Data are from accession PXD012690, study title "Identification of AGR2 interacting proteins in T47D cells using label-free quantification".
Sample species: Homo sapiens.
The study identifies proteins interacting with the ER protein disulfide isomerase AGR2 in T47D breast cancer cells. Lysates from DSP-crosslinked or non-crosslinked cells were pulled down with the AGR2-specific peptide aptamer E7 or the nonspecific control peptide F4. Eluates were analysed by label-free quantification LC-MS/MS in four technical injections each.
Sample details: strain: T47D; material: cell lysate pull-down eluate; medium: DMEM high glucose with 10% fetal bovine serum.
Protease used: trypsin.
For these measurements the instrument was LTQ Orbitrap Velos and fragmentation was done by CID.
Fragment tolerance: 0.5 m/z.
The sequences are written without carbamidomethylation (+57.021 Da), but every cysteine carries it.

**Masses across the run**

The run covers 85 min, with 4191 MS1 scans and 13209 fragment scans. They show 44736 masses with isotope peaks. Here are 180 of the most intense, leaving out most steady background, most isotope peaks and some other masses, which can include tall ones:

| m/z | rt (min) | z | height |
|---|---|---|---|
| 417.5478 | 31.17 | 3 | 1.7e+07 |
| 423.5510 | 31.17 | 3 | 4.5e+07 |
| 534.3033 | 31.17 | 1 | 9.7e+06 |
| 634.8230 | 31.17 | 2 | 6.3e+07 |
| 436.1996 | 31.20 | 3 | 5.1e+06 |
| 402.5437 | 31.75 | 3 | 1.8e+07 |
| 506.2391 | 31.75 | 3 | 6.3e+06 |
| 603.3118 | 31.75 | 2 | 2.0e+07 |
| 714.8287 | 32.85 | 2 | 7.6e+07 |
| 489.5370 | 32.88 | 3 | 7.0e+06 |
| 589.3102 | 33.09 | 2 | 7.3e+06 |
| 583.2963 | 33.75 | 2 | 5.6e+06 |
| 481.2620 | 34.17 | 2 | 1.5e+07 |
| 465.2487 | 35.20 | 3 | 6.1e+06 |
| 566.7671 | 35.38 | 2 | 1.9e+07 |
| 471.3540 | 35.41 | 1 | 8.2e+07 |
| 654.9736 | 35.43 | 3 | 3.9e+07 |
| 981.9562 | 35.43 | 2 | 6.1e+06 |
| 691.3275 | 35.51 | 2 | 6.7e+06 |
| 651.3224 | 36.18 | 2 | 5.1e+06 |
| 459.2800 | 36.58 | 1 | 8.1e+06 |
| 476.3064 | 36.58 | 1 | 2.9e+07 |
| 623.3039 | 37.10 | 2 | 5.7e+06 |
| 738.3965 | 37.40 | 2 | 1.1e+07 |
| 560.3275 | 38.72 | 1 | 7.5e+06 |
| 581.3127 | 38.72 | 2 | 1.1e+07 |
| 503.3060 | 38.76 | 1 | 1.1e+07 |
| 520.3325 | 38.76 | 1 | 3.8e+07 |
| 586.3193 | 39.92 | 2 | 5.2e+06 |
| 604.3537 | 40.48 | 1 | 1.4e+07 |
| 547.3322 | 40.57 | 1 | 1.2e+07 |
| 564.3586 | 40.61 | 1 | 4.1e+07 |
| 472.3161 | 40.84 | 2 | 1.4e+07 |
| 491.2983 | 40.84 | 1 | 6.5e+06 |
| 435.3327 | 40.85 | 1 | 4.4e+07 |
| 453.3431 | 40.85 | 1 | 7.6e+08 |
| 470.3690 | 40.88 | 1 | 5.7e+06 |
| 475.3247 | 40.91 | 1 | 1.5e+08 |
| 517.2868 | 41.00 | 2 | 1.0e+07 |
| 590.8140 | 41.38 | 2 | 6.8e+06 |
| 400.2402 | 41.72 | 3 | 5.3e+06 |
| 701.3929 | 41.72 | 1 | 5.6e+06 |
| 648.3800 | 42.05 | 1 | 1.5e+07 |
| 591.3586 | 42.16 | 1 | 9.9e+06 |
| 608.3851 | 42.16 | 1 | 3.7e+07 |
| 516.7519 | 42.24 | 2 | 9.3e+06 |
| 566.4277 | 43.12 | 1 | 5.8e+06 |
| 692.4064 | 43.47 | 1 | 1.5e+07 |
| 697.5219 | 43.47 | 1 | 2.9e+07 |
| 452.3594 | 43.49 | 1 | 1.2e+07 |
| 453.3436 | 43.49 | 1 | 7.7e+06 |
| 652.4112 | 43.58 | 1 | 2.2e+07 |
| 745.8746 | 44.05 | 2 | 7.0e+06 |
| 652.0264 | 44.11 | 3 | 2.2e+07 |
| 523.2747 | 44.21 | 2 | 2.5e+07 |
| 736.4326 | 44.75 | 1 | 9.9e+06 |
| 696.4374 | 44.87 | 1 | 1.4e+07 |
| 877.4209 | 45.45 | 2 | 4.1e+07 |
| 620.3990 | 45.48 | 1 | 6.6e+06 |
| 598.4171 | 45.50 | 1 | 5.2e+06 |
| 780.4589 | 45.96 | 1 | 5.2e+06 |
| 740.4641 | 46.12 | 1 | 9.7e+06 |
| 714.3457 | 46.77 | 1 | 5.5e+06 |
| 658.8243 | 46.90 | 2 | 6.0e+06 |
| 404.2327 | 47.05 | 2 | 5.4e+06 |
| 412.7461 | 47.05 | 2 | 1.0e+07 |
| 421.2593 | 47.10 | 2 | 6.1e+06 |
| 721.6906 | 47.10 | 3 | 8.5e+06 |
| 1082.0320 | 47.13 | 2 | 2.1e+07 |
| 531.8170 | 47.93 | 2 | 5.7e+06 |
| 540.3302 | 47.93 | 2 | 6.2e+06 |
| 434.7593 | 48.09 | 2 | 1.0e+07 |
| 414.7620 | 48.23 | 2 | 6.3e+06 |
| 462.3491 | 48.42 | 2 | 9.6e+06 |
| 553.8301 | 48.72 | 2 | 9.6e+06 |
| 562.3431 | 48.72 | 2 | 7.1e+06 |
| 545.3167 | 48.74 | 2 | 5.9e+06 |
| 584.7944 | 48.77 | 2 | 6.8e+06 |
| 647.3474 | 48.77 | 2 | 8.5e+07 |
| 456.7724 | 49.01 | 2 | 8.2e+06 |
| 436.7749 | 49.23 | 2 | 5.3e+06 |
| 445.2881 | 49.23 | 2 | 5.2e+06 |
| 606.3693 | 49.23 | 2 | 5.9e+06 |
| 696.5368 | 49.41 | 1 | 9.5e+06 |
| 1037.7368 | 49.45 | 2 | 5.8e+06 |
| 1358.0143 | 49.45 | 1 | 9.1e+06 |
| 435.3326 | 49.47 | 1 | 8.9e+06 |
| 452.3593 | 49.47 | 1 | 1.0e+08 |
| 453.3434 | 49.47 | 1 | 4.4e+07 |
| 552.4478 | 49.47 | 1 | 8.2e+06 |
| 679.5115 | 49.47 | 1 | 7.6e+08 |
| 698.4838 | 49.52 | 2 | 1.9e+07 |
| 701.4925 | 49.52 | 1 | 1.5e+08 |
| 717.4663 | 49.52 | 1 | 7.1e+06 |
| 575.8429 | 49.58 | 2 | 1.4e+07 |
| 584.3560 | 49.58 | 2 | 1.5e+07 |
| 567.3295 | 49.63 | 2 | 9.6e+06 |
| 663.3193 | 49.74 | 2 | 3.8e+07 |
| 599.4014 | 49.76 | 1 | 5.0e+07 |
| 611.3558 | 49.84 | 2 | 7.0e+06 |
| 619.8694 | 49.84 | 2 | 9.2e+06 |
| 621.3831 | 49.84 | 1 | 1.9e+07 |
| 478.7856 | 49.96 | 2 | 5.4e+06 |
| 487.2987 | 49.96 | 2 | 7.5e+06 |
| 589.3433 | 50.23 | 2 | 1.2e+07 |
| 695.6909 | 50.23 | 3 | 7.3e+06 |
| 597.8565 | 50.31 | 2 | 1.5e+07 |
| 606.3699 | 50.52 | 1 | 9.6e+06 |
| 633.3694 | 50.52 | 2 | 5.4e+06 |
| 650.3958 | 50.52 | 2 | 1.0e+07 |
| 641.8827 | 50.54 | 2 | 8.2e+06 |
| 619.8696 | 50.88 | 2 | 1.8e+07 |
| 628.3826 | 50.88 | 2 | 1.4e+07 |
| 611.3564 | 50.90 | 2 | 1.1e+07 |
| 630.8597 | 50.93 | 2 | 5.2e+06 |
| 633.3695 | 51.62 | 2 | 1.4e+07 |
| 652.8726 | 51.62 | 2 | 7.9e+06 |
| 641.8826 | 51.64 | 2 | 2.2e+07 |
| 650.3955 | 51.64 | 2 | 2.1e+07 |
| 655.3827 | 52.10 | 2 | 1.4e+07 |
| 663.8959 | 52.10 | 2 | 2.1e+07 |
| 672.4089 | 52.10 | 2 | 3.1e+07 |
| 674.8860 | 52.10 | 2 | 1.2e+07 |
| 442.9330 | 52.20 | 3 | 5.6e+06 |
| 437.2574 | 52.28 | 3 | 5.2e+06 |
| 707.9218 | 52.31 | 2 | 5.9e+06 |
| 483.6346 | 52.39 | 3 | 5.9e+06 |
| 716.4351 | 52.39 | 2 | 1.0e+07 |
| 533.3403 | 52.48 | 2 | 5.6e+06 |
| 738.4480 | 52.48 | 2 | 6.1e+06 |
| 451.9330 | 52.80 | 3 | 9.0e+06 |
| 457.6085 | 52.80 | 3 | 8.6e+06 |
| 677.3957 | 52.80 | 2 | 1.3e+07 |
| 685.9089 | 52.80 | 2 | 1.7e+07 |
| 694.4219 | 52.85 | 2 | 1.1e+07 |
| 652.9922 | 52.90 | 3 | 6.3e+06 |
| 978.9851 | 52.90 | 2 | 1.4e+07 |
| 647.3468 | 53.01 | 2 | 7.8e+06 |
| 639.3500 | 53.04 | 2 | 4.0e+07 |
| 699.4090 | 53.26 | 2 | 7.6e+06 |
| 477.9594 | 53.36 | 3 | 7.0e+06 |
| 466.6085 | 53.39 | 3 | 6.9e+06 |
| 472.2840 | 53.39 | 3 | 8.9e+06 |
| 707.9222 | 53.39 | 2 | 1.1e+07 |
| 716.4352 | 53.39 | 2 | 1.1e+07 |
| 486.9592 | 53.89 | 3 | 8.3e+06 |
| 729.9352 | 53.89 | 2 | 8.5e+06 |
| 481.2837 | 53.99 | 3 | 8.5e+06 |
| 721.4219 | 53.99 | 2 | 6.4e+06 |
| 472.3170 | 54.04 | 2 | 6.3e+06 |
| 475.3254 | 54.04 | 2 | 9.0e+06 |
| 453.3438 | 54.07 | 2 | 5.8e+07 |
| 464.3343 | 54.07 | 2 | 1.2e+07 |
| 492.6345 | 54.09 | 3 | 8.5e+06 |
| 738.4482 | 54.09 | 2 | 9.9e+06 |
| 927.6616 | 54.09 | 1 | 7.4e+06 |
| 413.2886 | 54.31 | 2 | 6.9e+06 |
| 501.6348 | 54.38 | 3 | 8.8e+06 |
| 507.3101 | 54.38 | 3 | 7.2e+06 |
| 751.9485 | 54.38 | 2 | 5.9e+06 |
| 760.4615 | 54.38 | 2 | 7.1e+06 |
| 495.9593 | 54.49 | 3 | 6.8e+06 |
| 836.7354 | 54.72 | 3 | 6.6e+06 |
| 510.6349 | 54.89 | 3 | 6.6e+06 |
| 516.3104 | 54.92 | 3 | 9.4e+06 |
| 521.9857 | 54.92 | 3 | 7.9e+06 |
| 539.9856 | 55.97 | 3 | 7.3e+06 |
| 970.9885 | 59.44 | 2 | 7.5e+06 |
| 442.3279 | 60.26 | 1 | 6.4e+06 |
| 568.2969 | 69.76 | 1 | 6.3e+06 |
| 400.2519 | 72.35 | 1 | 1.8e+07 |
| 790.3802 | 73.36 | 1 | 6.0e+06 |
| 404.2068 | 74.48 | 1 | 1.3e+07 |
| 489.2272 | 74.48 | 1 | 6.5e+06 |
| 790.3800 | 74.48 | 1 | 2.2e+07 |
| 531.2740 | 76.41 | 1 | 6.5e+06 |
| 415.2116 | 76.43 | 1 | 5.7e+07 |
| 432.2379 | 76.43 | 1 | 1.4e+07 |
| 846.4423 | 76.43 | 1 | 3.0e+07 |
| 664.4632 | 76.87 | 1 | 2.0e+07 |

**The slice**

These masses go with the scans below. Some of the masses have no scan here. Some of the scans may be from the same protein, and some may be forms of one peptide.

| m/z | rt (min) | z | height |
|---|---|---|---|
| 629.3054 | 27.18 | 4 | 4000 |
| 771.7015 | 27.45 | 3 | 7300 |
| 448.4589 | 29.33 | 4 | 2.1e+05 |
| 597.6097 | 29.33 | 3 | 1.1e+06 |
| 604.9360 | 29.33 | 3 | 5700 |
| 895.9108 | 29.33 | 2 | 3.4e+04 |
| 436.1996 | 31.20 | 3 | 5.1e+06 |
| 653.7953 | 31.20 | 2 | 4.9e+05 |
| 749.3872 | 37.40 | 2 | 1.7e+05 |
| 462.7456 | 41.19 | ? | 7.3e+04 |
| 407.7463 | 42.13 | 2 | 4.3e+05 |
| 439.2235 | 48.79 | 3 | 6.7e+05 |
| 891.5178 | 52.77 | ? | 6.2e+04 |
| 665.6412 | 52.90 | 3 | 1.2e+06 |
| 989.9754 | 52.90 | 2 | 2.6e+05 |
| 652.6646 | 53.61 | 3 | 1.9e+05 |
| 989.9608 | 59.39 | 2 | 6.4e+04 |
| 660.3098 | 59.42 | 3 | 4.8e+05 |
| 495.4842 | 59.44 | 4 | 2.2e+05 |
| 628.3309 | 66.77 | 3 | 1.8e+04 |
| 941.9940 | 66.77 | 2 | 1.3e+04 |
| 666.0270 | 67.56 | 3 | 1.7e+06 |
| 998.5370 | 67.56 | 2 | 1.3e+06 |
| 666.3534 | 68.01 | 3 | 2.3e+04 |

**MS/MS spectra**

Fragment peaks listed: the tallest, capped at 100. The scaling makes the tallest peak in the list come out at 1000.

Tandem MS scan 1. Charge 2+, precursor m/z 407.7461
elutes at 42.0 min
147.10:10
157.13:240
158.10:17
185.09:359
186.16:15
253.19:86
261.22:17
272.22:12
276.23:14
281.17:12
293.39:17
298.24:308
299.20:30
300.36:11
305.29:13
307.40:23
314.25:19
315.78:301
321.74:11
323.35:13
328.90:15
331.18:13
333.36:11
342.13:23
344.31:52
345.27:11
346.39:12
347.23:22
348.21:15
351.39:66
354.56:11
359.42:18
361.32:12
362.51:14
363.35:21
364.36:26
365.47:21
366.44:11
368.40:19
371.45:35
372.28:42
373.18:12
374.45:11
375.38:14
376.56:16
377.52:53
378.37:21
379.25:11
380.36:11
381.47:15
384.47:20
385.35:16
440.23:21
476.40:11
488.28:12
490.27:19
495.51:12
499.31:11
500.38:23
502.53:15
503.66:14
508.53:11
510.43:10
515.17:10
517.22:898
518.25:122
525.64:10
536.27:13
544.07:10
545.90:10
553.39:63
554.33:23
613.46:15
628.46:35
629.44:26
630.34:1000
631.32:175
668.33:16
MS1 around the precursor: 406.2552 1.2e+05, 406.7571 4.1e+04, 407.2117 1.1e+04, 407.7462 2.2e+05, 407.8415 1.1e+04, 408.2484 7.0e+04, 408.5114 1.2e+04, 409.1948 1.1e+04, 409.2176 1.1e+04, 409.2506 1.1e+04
Peak annotations: 517.22: y4 | 630.34: y5 | 315.78: y5^2+ | 372.28: y6^2+ | 185.09: b2 | 298.24: b3 | 157.13: a2 | 518.25: y4 13C | 631.32: y5 13C
Best candidate: AILPCIK
Estimated confidence: 0.60

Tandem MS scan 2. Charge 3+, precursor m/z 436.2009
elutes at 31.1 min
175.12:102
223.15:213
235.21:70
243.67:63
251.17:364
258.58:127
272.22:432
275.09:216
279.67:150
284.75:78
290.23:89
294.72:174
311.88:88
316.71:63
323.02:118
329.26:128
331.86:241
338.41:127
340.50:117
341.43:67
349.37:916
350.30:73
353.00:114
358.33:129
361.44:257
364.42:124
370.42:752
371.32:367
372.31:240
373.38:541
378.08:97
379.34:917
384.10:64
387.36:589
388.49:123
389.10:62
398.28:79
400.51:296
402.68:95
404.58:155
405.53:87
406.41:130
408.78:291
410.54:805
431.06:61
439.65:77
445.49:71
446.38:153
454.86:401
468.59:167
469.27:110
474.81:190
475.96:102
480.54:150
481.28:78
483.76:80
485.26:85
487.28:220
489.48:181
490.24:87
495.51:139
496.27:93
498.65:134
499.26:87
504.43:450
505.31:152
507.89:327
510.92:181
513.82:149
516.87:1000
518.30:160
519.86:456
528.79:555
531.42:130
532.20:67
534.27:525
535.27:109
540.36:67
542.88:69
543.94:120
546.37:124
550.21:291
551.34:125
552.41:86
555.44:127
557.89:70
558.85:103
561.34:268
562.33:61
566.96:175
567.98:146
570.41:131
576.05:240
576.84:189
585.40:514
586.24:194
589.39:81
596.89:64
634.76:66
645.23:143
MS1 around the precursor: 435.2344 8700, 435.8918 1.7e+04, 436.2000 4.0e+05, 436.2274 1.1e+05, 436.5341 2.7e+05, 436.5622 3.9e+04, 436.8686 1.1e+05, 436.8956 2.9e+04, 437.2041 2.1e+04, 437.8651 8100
Peak annotations: 175.12: y1 | 272.22: y2 | 534.27: y4 | 331.86: y5^2+ | 485.26: y8^2+ | 528.79: y9^2+ | 585.40: y10^2+ | 251.17: b2 | 294.72: b5^2+ | 645.23: b6 | 387.36: b7^2+ | 518.30: b9^2+ | 566.96: b10^2+ | 535.27: y4 13C
Best candidate: HLSPDGQYVPR, carrying a calcium ion in place of two protons (+37.947 Da) at an undetermined site
Estimated confidence: 0.90

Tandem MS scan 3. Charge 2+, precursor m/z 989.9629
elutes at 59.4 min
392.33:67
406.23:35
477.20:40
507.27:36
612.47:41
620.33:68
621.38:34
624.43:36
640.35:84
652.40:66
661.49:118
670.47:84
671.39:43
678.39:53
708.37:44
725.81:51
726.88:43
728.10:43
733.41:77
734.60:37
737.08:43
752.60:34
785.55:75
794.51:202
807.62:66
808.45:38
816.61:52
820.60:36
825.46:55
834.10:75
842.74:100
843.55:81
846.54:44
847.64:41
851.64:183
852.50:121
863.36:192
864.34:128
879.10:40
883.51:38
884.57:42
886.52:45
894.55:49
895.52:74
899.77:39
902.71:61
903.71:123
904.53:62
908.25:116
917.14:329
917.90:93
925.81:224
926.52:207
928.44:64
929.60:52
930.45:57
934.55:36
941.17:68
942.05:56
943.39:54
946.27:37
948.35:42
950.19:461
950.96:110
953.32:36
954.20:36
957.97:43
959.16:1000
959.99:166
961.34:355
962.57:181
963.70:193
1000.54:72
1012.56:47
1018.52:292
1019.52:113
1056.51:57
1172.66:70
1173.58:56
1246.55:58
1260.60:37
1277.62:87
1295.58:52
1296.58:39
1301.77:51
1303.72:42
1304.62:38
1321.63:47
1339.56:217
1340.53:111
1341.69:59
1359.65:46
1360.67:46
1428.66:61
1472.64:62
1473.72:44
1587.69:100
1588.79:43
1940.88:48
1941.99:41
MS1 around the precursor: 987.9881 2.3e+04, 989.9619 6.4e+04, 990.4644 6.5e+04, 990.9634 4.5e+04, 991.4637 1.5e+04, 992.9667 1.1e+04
Peak annotations: 507.27: y4 | 620.33: y5 | 733.41: y6 | 846.54: y7 | 1018.52: y9 | 1339.56: y12 | 670.47: y12^2+ | 640.35: b5 | 961.34: b8 | 1246.55: b11 | 1359.65: b12 | 1472.64: b13 | 1587.69: b14 | 1000.54: y9-18 | 1321.63: y12-18 | 661.49: y12-18^2+ | 943.39: b8-18 | 621.38: y5 13C | 734.60: y6 13C | 1019.52: y9 13C | 1340.53: y12 13C | 1360.67: b12 13C | 1473.72: b13 13C | 1588.79: b14 13C
Best candidate: LYAYEPADTALLLDNMK with a calcium ion in place of two protons (+37.947 Da) (unlocalised)
Estimated confidence: 0.90

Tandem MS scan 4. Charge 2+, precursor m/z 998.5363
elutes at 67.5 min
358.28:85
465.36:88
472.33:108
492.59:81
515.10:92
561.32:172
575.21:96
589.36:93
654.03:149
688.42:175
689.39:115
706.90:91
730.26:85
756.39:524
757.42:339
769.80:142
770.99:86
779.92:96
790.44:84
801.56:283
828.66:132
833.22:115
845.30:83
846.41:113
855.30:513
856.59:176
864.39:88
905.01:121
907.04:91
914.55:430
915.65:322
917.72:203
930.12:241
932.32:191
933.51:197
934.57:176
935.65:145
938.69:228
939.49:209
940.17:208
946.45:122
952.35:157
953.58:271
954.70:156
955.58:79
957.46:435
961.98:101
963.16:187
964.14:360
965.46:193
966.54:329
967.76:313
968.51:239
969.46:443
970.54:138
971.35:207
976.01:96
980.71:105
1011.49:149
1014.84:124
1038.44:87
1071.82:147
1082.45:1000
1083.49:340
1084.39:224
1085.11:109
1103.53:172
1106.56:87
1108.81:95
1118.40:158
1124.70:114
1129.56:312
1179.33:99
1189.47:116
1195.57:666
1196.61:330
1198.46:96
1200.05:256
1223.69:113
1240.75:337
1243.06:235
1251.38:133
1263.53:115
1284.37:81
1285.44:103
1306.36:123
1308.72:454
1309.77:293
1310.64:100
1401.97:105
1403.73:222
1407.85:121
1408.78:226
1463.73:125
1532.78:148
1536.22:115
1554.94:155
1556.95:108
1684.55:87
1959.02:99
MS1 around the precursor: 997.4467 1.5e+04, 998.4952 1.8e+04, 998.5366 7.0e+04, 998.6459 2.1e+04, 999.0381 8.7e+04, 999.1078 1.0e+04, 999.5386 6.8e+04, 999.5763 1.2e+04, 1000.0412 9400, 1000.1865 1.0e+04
Peak annotations: 756.39: y6 | 855.30: y7 | 968.51: y8 | 1082.45: y9 | 1195.57: y10 | 1308.72: y11 | 1407.85: y12 | 1554.94: y13 | 589.36: b5 | 688.42: b6 | 801.56: b7 | 914.55: b8 | 1240.75: b11 | 1403.73: b12 | 1532.78: b13 | 1011.49: b9-17 | 1124.70: b10-17 | 1223.69: b11-17 | 561.32: a5 | 915.65: b8 13C | 1083.49: y9 13C | 1196.61: y10 13C | 1309.77: y11 13C
Best candidate: LAEQFVLLNLVYETTDK
Estimated confidence: 0.99

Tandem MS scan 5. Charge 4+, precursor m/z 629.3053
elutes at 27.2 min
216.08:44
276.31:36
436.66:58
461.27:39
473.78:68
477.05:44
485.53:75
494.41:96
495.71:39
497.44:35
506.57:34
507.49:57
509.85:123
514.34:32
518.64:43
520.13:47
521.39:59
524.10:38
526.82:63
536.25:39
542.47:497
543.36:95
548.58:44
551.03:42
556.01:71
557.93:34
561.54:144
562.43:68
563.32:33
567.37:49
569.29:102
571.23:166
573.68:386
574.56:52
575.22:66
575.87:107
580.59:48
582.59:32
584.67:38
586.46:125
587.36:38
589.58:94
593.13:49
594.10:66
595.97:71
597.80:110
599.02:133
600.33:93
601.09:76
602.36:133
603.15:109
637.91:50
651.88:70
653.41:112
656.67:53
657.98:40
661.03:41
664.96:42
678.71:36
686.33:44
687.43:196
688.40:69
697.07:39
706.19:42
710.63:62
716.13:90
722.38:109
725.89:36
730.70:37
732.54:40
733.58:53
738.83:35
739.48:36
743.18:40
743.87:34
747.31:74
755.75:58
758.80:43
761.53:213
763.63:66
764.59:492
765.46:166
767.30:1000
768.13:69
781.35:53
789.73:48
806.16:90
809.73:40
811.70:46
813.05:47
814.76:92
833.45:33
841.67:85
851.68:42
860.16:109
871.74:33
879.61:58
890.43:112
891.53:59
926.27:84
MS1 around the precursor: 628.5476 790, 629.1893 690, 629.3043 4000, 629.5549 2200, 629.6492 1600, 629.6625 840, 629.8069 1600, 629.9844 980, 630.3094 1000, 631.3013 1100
Peak annotations: 276.31: y2 | 716.13: y14^2+ | 764.59: y15^2+ | 542.47: y16^3+ | 841.67: y17^2+ | 561.54: y17^3+ | 767.30: y23^3+ | 216.08: b2 | 833.45: b8 | 890.43: b9 | 494.41: b10^2+ | 571.23: b12^2+ | 687.43: y13^2+ or y6-18
Best candidate: SQPNHTPAGPPGPSSNPVSN[+0.9840]GKETR
Estimated confidence: 0.90

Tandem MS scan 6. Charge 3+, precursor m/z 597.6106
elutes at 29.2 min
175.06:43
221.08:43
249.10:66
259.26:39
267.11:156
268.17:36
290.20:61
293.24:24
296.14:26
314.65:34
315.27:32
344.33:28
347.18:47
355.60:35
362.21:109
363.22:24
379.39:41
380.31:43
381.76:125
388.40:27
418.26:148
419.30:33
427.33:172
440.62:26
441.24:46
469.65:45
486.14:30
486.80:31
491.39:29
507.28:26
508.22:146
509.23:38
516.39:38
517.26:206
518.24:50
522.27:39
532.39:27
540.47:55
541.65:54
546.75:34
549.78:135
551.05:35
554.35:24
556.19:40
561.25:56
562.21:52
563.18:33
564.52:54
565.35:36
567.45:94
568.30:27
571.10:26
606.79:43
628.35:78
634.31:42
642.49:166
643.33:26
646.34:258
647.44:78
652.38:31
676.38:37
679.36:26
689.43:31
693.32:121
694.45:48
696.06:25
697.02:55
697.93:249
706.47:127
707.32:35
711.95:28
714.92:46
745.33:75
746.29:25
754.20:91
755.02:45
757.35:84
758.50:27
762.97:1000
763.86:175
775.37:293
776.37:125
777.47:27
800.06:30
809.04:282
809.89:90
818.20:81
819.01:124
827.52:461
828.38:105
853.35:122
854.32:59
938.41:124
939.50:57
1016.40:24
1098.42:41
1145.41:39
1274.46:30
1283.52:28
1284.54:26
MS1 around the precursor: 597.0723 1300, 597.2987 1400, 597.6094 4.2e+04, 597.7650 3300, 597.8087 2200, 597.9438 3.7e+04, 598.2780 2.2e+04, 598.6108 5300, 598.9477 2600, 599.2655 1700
Peak annotations: 175.06: y1 | 418.26: y3 | 517.26: y4 | 646.34: y5 | 775.37: y6 | 938.41: y7 | 1098.42: y8 | 549.78: y8^2+ | 606.79: y9^2+ | 1283.52: y10 | 642.49: y10^2+ | 706.47: y11^2+ | 762.97: y12^2+ | 827.52: y13^2+ | 267.11: b2 | 380.31: b3 | 508.22: b4 | 693.32: b6 | 853.35: b7 | 427.33: b7^2+ | 1016.40: b8 | 1145.41: b9 | 1274.46: b10 | 809.04: b13^2+ | 628.35: y5-18 | 757.35: y6-18 | 249.10: b2-18 | 362.21: b3-18 | 561.25: b5-18 | 363.22: b3-18 13C | 419.30: y3 13C | 509.23: b4 13C | 518.24: y4 13C | 647.44: y5 13C | 694.45: b6 13C | 758.50: y6-18 13C | 776.37: y6 13C | 854.32: b7 13C | 939.50: y7 13C | 1284.54: y10 13C
Best candidate: HELQANCYEEVKDR
Estimated confidence: 0.99

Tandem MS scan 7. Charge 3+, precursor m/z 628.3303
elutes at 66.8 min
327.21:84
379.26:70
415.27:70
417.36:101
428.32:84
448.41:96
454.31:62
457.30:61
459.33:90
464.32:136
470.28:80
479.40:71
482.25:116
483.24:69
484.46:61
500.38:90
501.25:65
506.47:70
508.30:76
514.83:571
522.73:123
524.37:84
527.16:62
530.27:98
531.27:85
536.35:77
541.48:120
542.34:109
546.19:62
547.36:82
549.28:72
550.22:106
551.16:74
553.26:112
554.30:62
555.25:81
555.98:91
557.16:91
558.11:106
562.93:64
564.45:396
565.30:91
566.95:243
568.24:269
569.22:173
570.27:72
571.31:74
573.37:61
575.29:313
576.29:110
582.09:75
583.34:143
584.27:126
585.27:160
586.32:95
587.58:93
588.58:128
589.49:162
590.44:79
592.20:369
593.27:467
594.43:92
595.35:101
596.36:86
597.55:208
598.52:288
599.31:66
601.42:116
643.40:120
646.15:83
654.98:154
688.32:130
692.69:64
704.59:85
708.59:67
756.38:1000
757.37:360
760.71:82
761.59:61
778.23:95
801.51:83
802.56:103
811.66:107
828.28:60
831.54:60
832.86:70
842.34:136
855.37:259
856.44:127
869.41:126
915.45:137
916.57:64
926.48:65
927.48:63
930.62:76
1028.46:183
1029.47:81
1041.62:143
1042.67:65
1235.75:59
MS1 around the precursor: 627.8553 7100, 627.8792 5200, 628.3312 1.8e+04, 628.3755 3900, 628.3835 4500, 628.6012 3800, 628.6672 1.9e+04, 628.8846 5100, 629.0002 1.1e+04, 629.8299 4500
Compared with scan 4, the neutral mass is about 113.09 Da lighter. Shared peaks include that scan's y6 and y7. Shifted by that mass: scan 4's b6 to 575.29 (b5 here), b7 to 688.32 (b6 here), b8 to 801.51 (b7 here).
Peak annotations: 464.32: y4 | 593.27: y5 | 756.38: y6 | 855.37: y7 | 428.32: y7^2+ | 598.52: y10^2+ | 654.98: y11^2+ | 704.59: y12^2+ | 778.23: y13^2+ | 575.29: b5 | 688.32: b6 | 801.51: b7 | 915.45: b8 | 1028.46: b9 | 514.83: b9^2+ | 564.45: b10^2+ | 811.66: b14^2+ | 869.41: b15^2+ | 802.56: b14-18^2+ | 576.29: b5 13C | 594.43: y5 13C | 757.37: y6 13C | 856.44: y7 13C | 916.57: b8 13C | 1029.47: b9 13C
Best candidate: AEQFVLLNLVYETTDK
Estimated confidence: 0.99

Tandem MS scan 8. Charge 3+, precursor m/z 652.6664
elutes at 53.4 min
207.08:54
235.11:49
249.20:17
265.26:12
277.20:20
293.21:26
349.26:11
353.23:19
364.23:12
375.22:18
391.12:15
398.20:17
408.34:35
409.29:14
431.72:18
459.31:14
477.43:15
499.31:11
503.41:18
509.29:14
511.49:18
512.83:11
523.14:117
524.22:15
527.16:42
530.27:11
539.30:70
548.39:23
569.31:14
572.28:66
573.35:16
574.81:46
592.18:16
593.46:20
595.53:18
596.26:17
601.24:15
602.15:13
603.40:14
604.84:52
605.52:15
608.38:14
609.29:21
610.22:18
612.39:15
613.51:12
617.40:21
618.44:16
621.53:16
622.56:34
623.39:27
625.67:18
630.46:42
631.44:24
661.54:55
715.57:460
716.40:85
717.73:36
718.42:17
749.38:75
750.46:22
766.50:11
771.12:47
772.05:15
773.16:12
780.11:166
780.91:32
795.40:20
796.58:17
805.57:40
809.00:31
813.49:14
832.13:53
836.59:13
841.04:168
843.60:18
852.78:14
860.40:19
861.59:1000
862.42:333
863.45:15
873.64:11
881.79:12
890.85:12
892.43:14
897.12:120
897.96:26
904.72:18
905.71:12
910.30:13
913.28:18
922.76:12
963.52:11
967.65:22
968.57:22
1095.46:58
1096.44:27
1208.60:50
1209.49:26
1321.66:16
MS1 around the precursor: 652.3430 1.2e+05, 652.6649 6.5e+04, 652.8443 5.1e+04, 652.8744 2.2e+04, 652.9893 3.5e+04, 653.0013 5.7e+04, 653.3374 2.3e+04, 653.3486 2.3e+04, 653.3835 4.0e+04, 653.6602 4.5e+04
Peak annotations: 523.14: y9^2+ | 715.57: y13^2+ | 780.11: y14^2+ | 897.12: y16^2+ | 235.11: b2 | 527.16: b4 | 1095.46: b10 | 548.39: b10^2+ | 1208.60: b11 | 604.84: b11^2+ | 661.54: b12^2+ | 841.04: b15^2+ | 617.40: y5-18 | 539.30: b10-18^2+ | 207.08: a2 | 861.59: y15^2+ or y7 | 1096.44: b10 13C | 1209.49: b11 13C
Best candidate: YAYEPADTALLLDNMKK
Estimated confidence: 0.99

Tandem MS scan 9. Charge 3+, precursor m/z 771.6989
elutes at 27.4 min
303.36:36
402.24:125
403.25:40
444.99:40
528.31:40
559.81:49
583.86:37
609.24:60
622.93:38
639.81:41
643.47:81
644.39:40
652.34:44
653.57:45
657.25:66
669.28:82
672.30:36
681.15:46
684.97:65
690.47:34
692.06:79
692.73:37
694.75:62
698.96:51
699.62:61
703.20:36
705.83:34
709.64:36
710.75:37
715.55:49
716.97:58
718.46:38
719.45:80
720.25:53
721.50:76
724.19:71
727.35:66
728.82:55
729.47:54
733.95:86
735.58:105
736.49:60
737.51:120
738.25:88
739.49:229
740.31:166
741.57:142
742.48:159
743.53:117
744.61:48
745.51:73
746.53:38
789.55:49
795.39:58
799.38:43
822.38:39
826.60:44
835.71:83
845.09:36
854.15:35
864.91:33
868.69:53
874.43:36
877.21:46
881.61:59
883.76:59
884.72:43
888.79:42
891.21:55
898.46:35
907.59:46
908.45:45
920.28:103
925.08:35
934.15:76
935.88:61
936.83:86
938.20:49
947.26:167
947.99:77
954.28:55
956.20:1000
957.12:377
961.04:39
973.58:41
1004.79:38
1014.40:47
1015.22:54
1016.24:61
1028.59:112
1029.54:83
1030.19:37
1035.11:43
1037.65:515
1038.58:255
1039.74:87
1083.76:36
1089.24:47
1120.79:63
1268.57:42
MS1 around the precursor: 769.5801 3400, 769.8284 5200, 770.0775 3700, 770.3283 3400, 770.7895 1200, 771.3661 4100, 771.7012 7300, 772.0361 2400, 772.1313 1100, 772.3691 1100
Peak annotations: 956.20: y16^2+ | 1037.65: y17^2+ | 402.24: b3 | 835.71: b14^2+ | 1028.59: y17-18^2+ | 643.47: y5 or b11-18^2+ | 403.25: b3 13C
Best candidate: THYPAQQGEYQTHQPVYHK as its M+1 isotope
Estimated confidence: 0.85

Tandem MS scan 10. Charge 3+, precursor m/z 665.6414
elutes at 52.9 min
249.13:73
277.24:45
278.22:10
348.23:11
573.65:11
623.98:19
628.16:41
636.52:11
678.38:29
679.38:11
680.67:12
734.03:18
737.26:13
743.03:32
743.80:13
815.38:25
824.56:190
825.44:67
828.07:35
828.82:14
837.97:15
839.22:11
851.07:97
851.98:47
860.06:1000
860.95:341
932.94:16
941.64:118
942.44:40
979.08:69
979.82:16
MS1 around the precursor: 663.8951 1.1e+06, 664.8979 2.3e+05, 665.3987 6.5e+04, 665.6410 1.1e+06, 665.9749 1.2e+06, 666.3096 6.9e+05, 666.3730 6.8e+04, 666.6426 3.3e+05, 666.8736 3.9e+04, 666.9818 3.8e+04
Peak annotations: 743.03: y13^2+ | 824.56: y14^2+ | 860.06: y15^2+ | 941.64: y16^2+ | 277.24: b2 | 678.38: b5 | 815.38: y14-18^2+ | 851.07: y15-18^2+ | 249.13: a2 | 679.38: b5 13C
Best candidate: LYAYEPADTALLLDNM[+15.9949]K with a calcium ion in place of two protons (+37.947 Da) (unlocalised)
Estimated confidence: 0.40

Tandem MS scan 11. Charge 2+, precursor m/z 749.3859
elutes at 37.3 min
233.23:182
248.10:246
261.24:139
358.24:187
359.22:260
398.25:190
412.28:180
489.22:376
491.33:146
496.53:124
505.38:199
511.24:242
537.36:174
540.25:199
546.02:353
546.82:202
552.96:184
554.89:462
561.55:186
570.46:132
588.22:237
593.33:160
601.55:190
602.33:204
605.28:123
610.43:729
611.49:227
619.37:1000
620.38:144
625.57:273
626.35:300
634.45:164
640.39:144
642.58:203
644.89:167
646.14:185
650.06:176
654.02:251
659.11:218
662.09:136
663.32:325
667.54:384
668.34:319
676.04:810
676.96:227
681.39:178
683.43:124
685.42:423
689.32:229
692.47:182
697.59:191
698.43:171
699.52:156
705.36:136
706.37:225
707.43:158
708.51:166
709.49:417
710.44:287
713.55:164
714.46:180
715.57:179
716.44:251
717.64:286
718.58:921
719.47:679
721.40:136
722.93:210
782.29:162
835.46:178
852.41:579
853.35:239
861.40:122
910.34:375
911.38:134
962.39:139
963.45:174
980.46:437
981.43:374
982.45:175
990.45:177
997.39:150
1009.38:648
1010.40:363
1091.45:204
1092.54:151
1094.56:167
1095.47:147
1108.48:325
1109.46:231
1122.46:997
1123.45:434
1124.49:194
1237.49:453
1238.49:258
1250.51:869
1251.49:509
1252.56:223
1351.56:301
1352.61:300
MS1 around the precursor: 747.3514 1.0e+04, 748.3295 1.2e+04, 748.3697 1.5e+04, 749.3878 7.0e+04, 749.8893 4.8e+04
Peak annotations: 491.33: y4 | 588.22: y5 | 782.29: y7 | 685.42: y12^2+ | 619.37: b5 | 716.44: b6 | 910.34: b8 | 1108.48: b10 | 554.89: b10^2+ | 1351.56: b12 | 861.40: y8-18 | 602.33: b5-17 | 835.46: b7-18 | 990.45: b9-17 | 1091.45: b10-17 | 620.38: b5 13C | 911.38: b8 13C | 1092.54: b10-17 13C | 1109.46: b10 13C | 1352.61: b12 13C
Best candidate: KEHHSPHGPTRSK
Estimated confidence: 0.95

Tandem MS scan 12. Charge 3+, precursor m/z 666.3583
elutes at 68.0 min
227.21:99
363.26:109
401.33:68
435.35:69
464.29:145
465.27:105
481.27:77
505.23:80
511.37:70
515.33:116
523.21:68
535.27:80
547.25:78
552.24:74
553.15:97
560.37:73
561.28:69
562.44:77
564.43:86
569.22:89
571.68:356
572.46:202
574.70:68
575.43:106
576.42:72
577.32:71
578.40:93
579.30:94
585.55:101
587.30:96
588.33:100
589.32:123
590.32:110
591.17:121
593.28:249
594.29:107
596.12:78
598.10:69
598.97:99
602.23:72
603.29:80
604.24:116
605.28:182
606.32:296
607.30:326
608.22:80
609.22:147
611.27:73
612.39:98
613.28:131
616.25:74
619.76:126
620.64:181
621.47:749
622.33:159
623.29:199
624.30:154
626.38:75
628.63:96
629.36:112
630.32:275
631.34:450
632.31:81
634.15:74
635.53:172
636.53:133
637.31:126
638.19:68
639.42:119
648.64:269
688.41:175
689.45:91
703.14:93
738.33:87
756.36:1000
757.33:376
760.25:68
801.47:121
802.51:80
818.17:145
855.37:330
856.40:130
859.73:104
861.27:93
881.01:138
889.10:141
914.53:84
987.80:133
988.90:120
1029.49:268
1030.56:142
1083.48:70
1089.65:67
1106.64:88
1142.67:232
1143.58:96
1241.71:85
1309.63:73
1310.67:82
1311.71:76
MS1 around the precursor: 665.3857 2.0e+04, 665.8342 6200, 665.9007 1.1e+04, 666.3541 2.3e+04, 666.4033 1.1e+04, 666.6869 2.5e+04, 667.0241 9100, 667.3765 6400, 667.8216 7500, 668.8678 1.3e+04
Against scan 4, the neutral mass is about 1.00 Da heavier. Shared peaks include that scan's b5, b6, b7, b8, y6 and y7.
Peak annotations: 363.26: y3 | 464.29: y4 | 593.28: y5 | 756.36: y6 | 855.37: y7 | 1083.48: y9 | 598.97: y10^2+ | 1309.63: y11 | 589.32: b5 | 688.41: b6 | 801.47: b7 | 914.53: b8 | 1029.49: b9 | 515.33: b9^2+ | 1142.67: b10 | 571.68: b10^2+ | 1241.71: b11 | 621.47: b11^2+ | 703.14: b12^2+ | 818.17: b14^2+ | 738.33: y6-18 | 612.39: b11-18^2+ | 594.29: y5 13C | 689.45: b6 13C | 757.33: y6 13C | 802.51: b7 13C | 856.40: y7 13C | 1030.56: b9 13C | 1143.58: b10 13C
Best candidate: LAEQFVLLN[+0.9840]LVYETTDK
Estimated confidence: 0.99

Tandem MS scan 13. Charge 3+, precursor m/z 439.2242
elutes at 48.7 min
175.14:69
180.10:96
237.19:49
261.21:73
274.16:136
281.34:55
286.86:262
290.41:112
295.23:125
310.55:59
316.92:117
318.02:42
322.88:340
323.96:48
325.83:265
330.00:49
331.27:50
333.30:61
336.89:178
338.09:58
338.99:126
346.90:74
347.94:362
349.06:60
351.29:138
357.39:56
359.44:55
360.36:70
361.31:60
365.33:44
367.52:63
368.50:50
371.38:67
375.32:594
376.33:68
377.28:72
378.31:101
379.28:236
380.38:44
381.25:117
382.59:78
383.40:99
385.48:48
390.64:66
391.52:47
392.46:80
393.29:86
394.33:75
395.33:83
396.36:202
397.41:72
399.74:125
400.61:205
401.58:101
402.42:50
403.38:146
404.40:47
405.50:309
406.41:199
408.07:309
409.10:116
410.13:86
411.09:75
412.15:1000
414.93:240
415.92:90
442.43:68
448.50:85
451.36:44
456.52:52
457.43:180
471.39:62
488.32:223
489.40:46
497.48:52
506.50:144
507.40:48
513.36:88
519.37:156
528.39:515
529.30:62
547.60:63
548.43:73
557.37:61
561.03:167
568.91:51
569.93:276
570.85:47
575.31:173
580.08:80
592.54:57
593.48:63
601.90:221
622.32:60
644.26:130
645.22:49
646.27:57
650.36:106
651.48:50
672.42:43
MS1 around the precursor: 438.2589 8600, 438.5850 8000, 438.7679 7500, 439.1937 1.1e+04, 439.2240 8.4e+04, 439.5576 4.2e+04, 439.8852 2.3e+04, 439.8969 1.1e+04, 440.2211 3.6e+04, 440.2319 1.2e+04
Peak annotations: 175.14: y1 | 274.16: y2 | 375.32: y3 | 488.32: y4 | 575.31: y5 | 672.42: y6 | 336.89: y6^2+ | 405.50: y7^2+ | 528.39: y9^2+ | 601.90: y10^2+ | 261.21: b2 | 408.07: b3 | 644.26: b5 | 322.88: b5^2+ | 414.93: b7^2+ | 376.33: y3 13C | 409.10: b3 13C | 489.40: y4 13C | 645.22: b5 13C
Best candidate: IM[+15.9949]FVDPSLTVR and a sodium ion in place of a proton (+21.982 Da), position not fixed by the fragments
Estimated confidence: 0.90

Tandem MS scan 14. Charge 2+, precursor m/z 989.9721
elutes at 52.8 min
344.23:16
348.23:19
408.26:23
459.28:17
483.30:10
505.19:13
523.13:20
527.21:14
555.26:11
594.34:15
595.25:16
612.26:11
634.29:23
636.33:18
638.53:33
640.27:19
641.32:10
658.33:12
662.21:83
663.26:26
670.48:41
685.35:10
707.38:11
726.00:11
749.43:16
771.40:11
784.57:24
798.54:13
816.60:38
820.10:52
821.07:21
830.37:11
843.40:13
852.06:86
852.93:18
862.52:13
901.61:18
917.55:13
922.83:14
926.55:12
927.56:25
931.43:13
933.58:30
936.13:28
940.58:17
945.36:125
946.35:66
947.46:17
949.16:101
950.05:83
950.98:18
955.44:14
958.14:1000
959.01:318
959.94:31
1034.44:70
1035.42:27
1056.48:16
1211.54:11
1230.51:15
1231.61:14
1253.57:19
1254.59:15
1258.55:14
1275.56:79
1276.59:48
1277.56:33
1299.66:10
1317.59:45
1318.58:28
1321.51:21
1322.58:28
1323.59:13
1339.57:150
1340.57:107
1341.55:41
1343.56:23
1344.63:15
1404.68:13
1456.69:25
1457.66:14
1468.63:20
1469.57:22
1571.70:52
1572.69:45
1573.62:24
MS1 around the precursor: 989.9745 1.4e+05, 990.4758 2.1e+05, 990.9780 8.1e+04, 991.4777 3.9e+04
Peak annotations: none made
Best candidate: unknown

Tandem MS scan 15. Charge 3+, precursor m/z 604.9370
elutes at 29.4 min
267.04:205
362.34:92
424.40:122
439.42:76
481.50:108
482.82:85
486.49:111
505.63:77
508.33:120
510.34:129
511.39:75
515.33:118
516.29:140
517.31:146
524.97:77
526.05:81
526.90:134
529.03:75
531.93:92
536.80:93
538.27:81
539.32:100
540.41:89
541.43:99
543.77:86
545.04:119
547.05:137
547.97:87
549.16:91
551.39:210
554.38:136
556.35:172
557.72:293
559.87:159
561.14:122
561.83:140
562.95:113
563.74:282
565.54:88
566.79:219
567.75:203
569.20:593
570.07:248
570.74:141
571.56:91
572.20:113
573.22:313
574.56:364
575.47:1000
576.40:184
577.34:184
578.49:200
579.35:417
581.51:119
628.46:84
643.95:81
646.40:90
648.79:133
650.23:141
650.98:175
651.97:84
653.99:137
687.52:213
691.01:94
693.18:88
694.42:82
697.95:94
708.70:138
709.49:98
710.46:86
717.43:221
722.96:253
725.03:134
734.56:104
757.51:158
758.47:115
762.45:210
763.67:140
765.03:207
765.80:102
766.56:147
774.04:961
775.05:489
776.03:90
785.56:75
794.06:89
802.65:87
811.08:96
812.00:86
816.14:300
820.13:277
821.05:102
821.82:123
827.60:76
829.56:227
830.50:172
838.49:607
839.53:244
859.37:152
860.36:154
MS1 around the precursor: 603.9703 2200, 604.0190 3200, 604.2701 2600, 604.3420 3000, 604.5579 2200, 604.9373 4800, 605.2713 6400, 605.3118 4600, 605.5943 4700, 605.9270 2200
Compared with scan 6, this peptide measures about 21.98 Da heavier. Recurring here: that scan's b2, b4 and y4. Moved by the same mass, divided by the ion's charge: that scan's b13^2+ to 820.13, y11^2+ to 717.43, y12^2+ to 774.04, y13^2+ to 838.49.
Peak annotations: 517.31: y4 | 717.43: y11^2+ | 774.04: y12^2+ | 838.49: y13^2+ | 267.04: b2 | 508.33: b4 | 579.35: b5 | 573.22: b9^2+ | 648.79: b10^2+ | 762.45: b12^2+ | 820.13: b13^2+
Best candidate: HELQANCYEEVKDR, carrying a sodium ion in place of a proton (+21.982 Da) at an undetermined site
Estimated confidence: 0.90

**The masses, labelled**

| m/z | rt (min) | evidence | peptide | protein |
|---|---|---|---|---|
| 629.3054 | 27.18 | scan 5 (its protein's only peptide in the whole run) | SQPNHTPAGPPGPSSNPVSN[+0.9840]GKETR | NABP2 (rests on one peptide) |
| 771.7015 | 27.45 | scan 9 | THYPAQQGEYQTHQPVYHK as its M+1 isotope | BAG3 |
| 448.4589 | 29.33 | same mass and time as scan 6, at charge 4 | HELQANCYEEVKDR | CFL1 |
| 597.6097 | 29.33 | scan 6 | HELQANCYEEVKDR | CFL1 |
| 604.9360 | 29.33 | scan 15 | HELQANCYEEVKDR, carrying a sodium ion in place of a proton (+21.982 Da) at an undetermined site | CFL1 |
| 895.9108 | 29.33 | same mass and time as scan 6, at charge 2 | HELQANCYEEVKDR | CFL1 |
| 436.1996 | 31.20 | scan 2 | HLSPDGQYVPR plus a calcium ion in place of two protons (+37.947 Da), site not determined | AGR2 |
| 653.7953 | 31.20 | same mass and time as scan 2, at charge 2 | HLSPDGQYVPR and a calcium ion in place of two protons (+37.947 Da), position not fixed by the fragments | AGR2 |
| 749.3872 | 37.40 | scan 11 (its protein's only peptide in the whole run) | KEHHSPHGPTRSK | RTN4RL1 (rests on one peptide) |
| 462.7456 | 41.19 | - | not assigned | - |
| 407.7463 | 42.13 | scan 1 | AILPCIK (uncertain) | - |
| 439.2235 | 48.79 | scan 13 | IM[+15.9949]FVDPSLTVR and a sodium ion in place of a proton (+21.982 Da), position not fixed by the fragments | AGR2 (or a close relative) |
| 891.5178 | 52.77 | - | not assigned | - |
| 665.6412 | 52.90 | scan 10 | LYAYEPADTALLLDNM[+15.9949]K with a calcium ion in place of two protons (+37.947 Da) (unlocalised) (only a guess) | AGR2, if the peptide is right |
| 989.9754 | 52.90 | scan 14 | not assigned | - |
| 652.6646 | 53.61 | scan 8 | YAYEPADTALLLDNMKK | AGR2 |
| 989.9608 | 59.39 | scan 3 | LYAYEPADTALLLDNMK plus a calcium ion in place of two protons (+37.947 Da), site not determined | AGR2 |
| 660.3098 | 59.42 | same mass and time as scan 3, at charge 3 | LYAYEPADTALLLDNMK + a calcium ion in place of two protons (+37.947 Da) (site open) | AGR2 |
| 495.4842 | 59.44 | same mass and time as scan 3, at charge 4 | LYAYEPADTALLLDNMK plus a calcium ion in place of two protons (+37.947 Da), site not determined | AGR2 |
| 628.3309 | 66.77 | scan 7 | AEQFVLLNLVYETTDK | AGR2 |
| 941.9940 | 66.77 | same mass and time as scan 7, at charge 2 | AEQFVLLNLVYETTDK | AGR2 |
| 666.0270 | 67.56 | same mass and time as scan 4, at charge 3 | LAEQFVLLNLVYETTDK | AGR2 |
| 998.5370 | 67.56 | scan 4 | LAEQFVLLNLVYETTDK | AGR2 |
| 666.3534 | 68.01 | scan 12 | LAEQFVLLN[+0.9840]LVYETTDK | AGR2 |

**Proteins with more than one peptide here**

- Scans 2, 3, 4, 7, 8, 12 and 13: 6 peptides of Anterior gradient protein 2 homolog (AGR2, O95994). These scans cover residues 100-138 and 149-166 of its 175 residues. 1 of the peptides could also come from a close relative. Scan 10 may belong here too.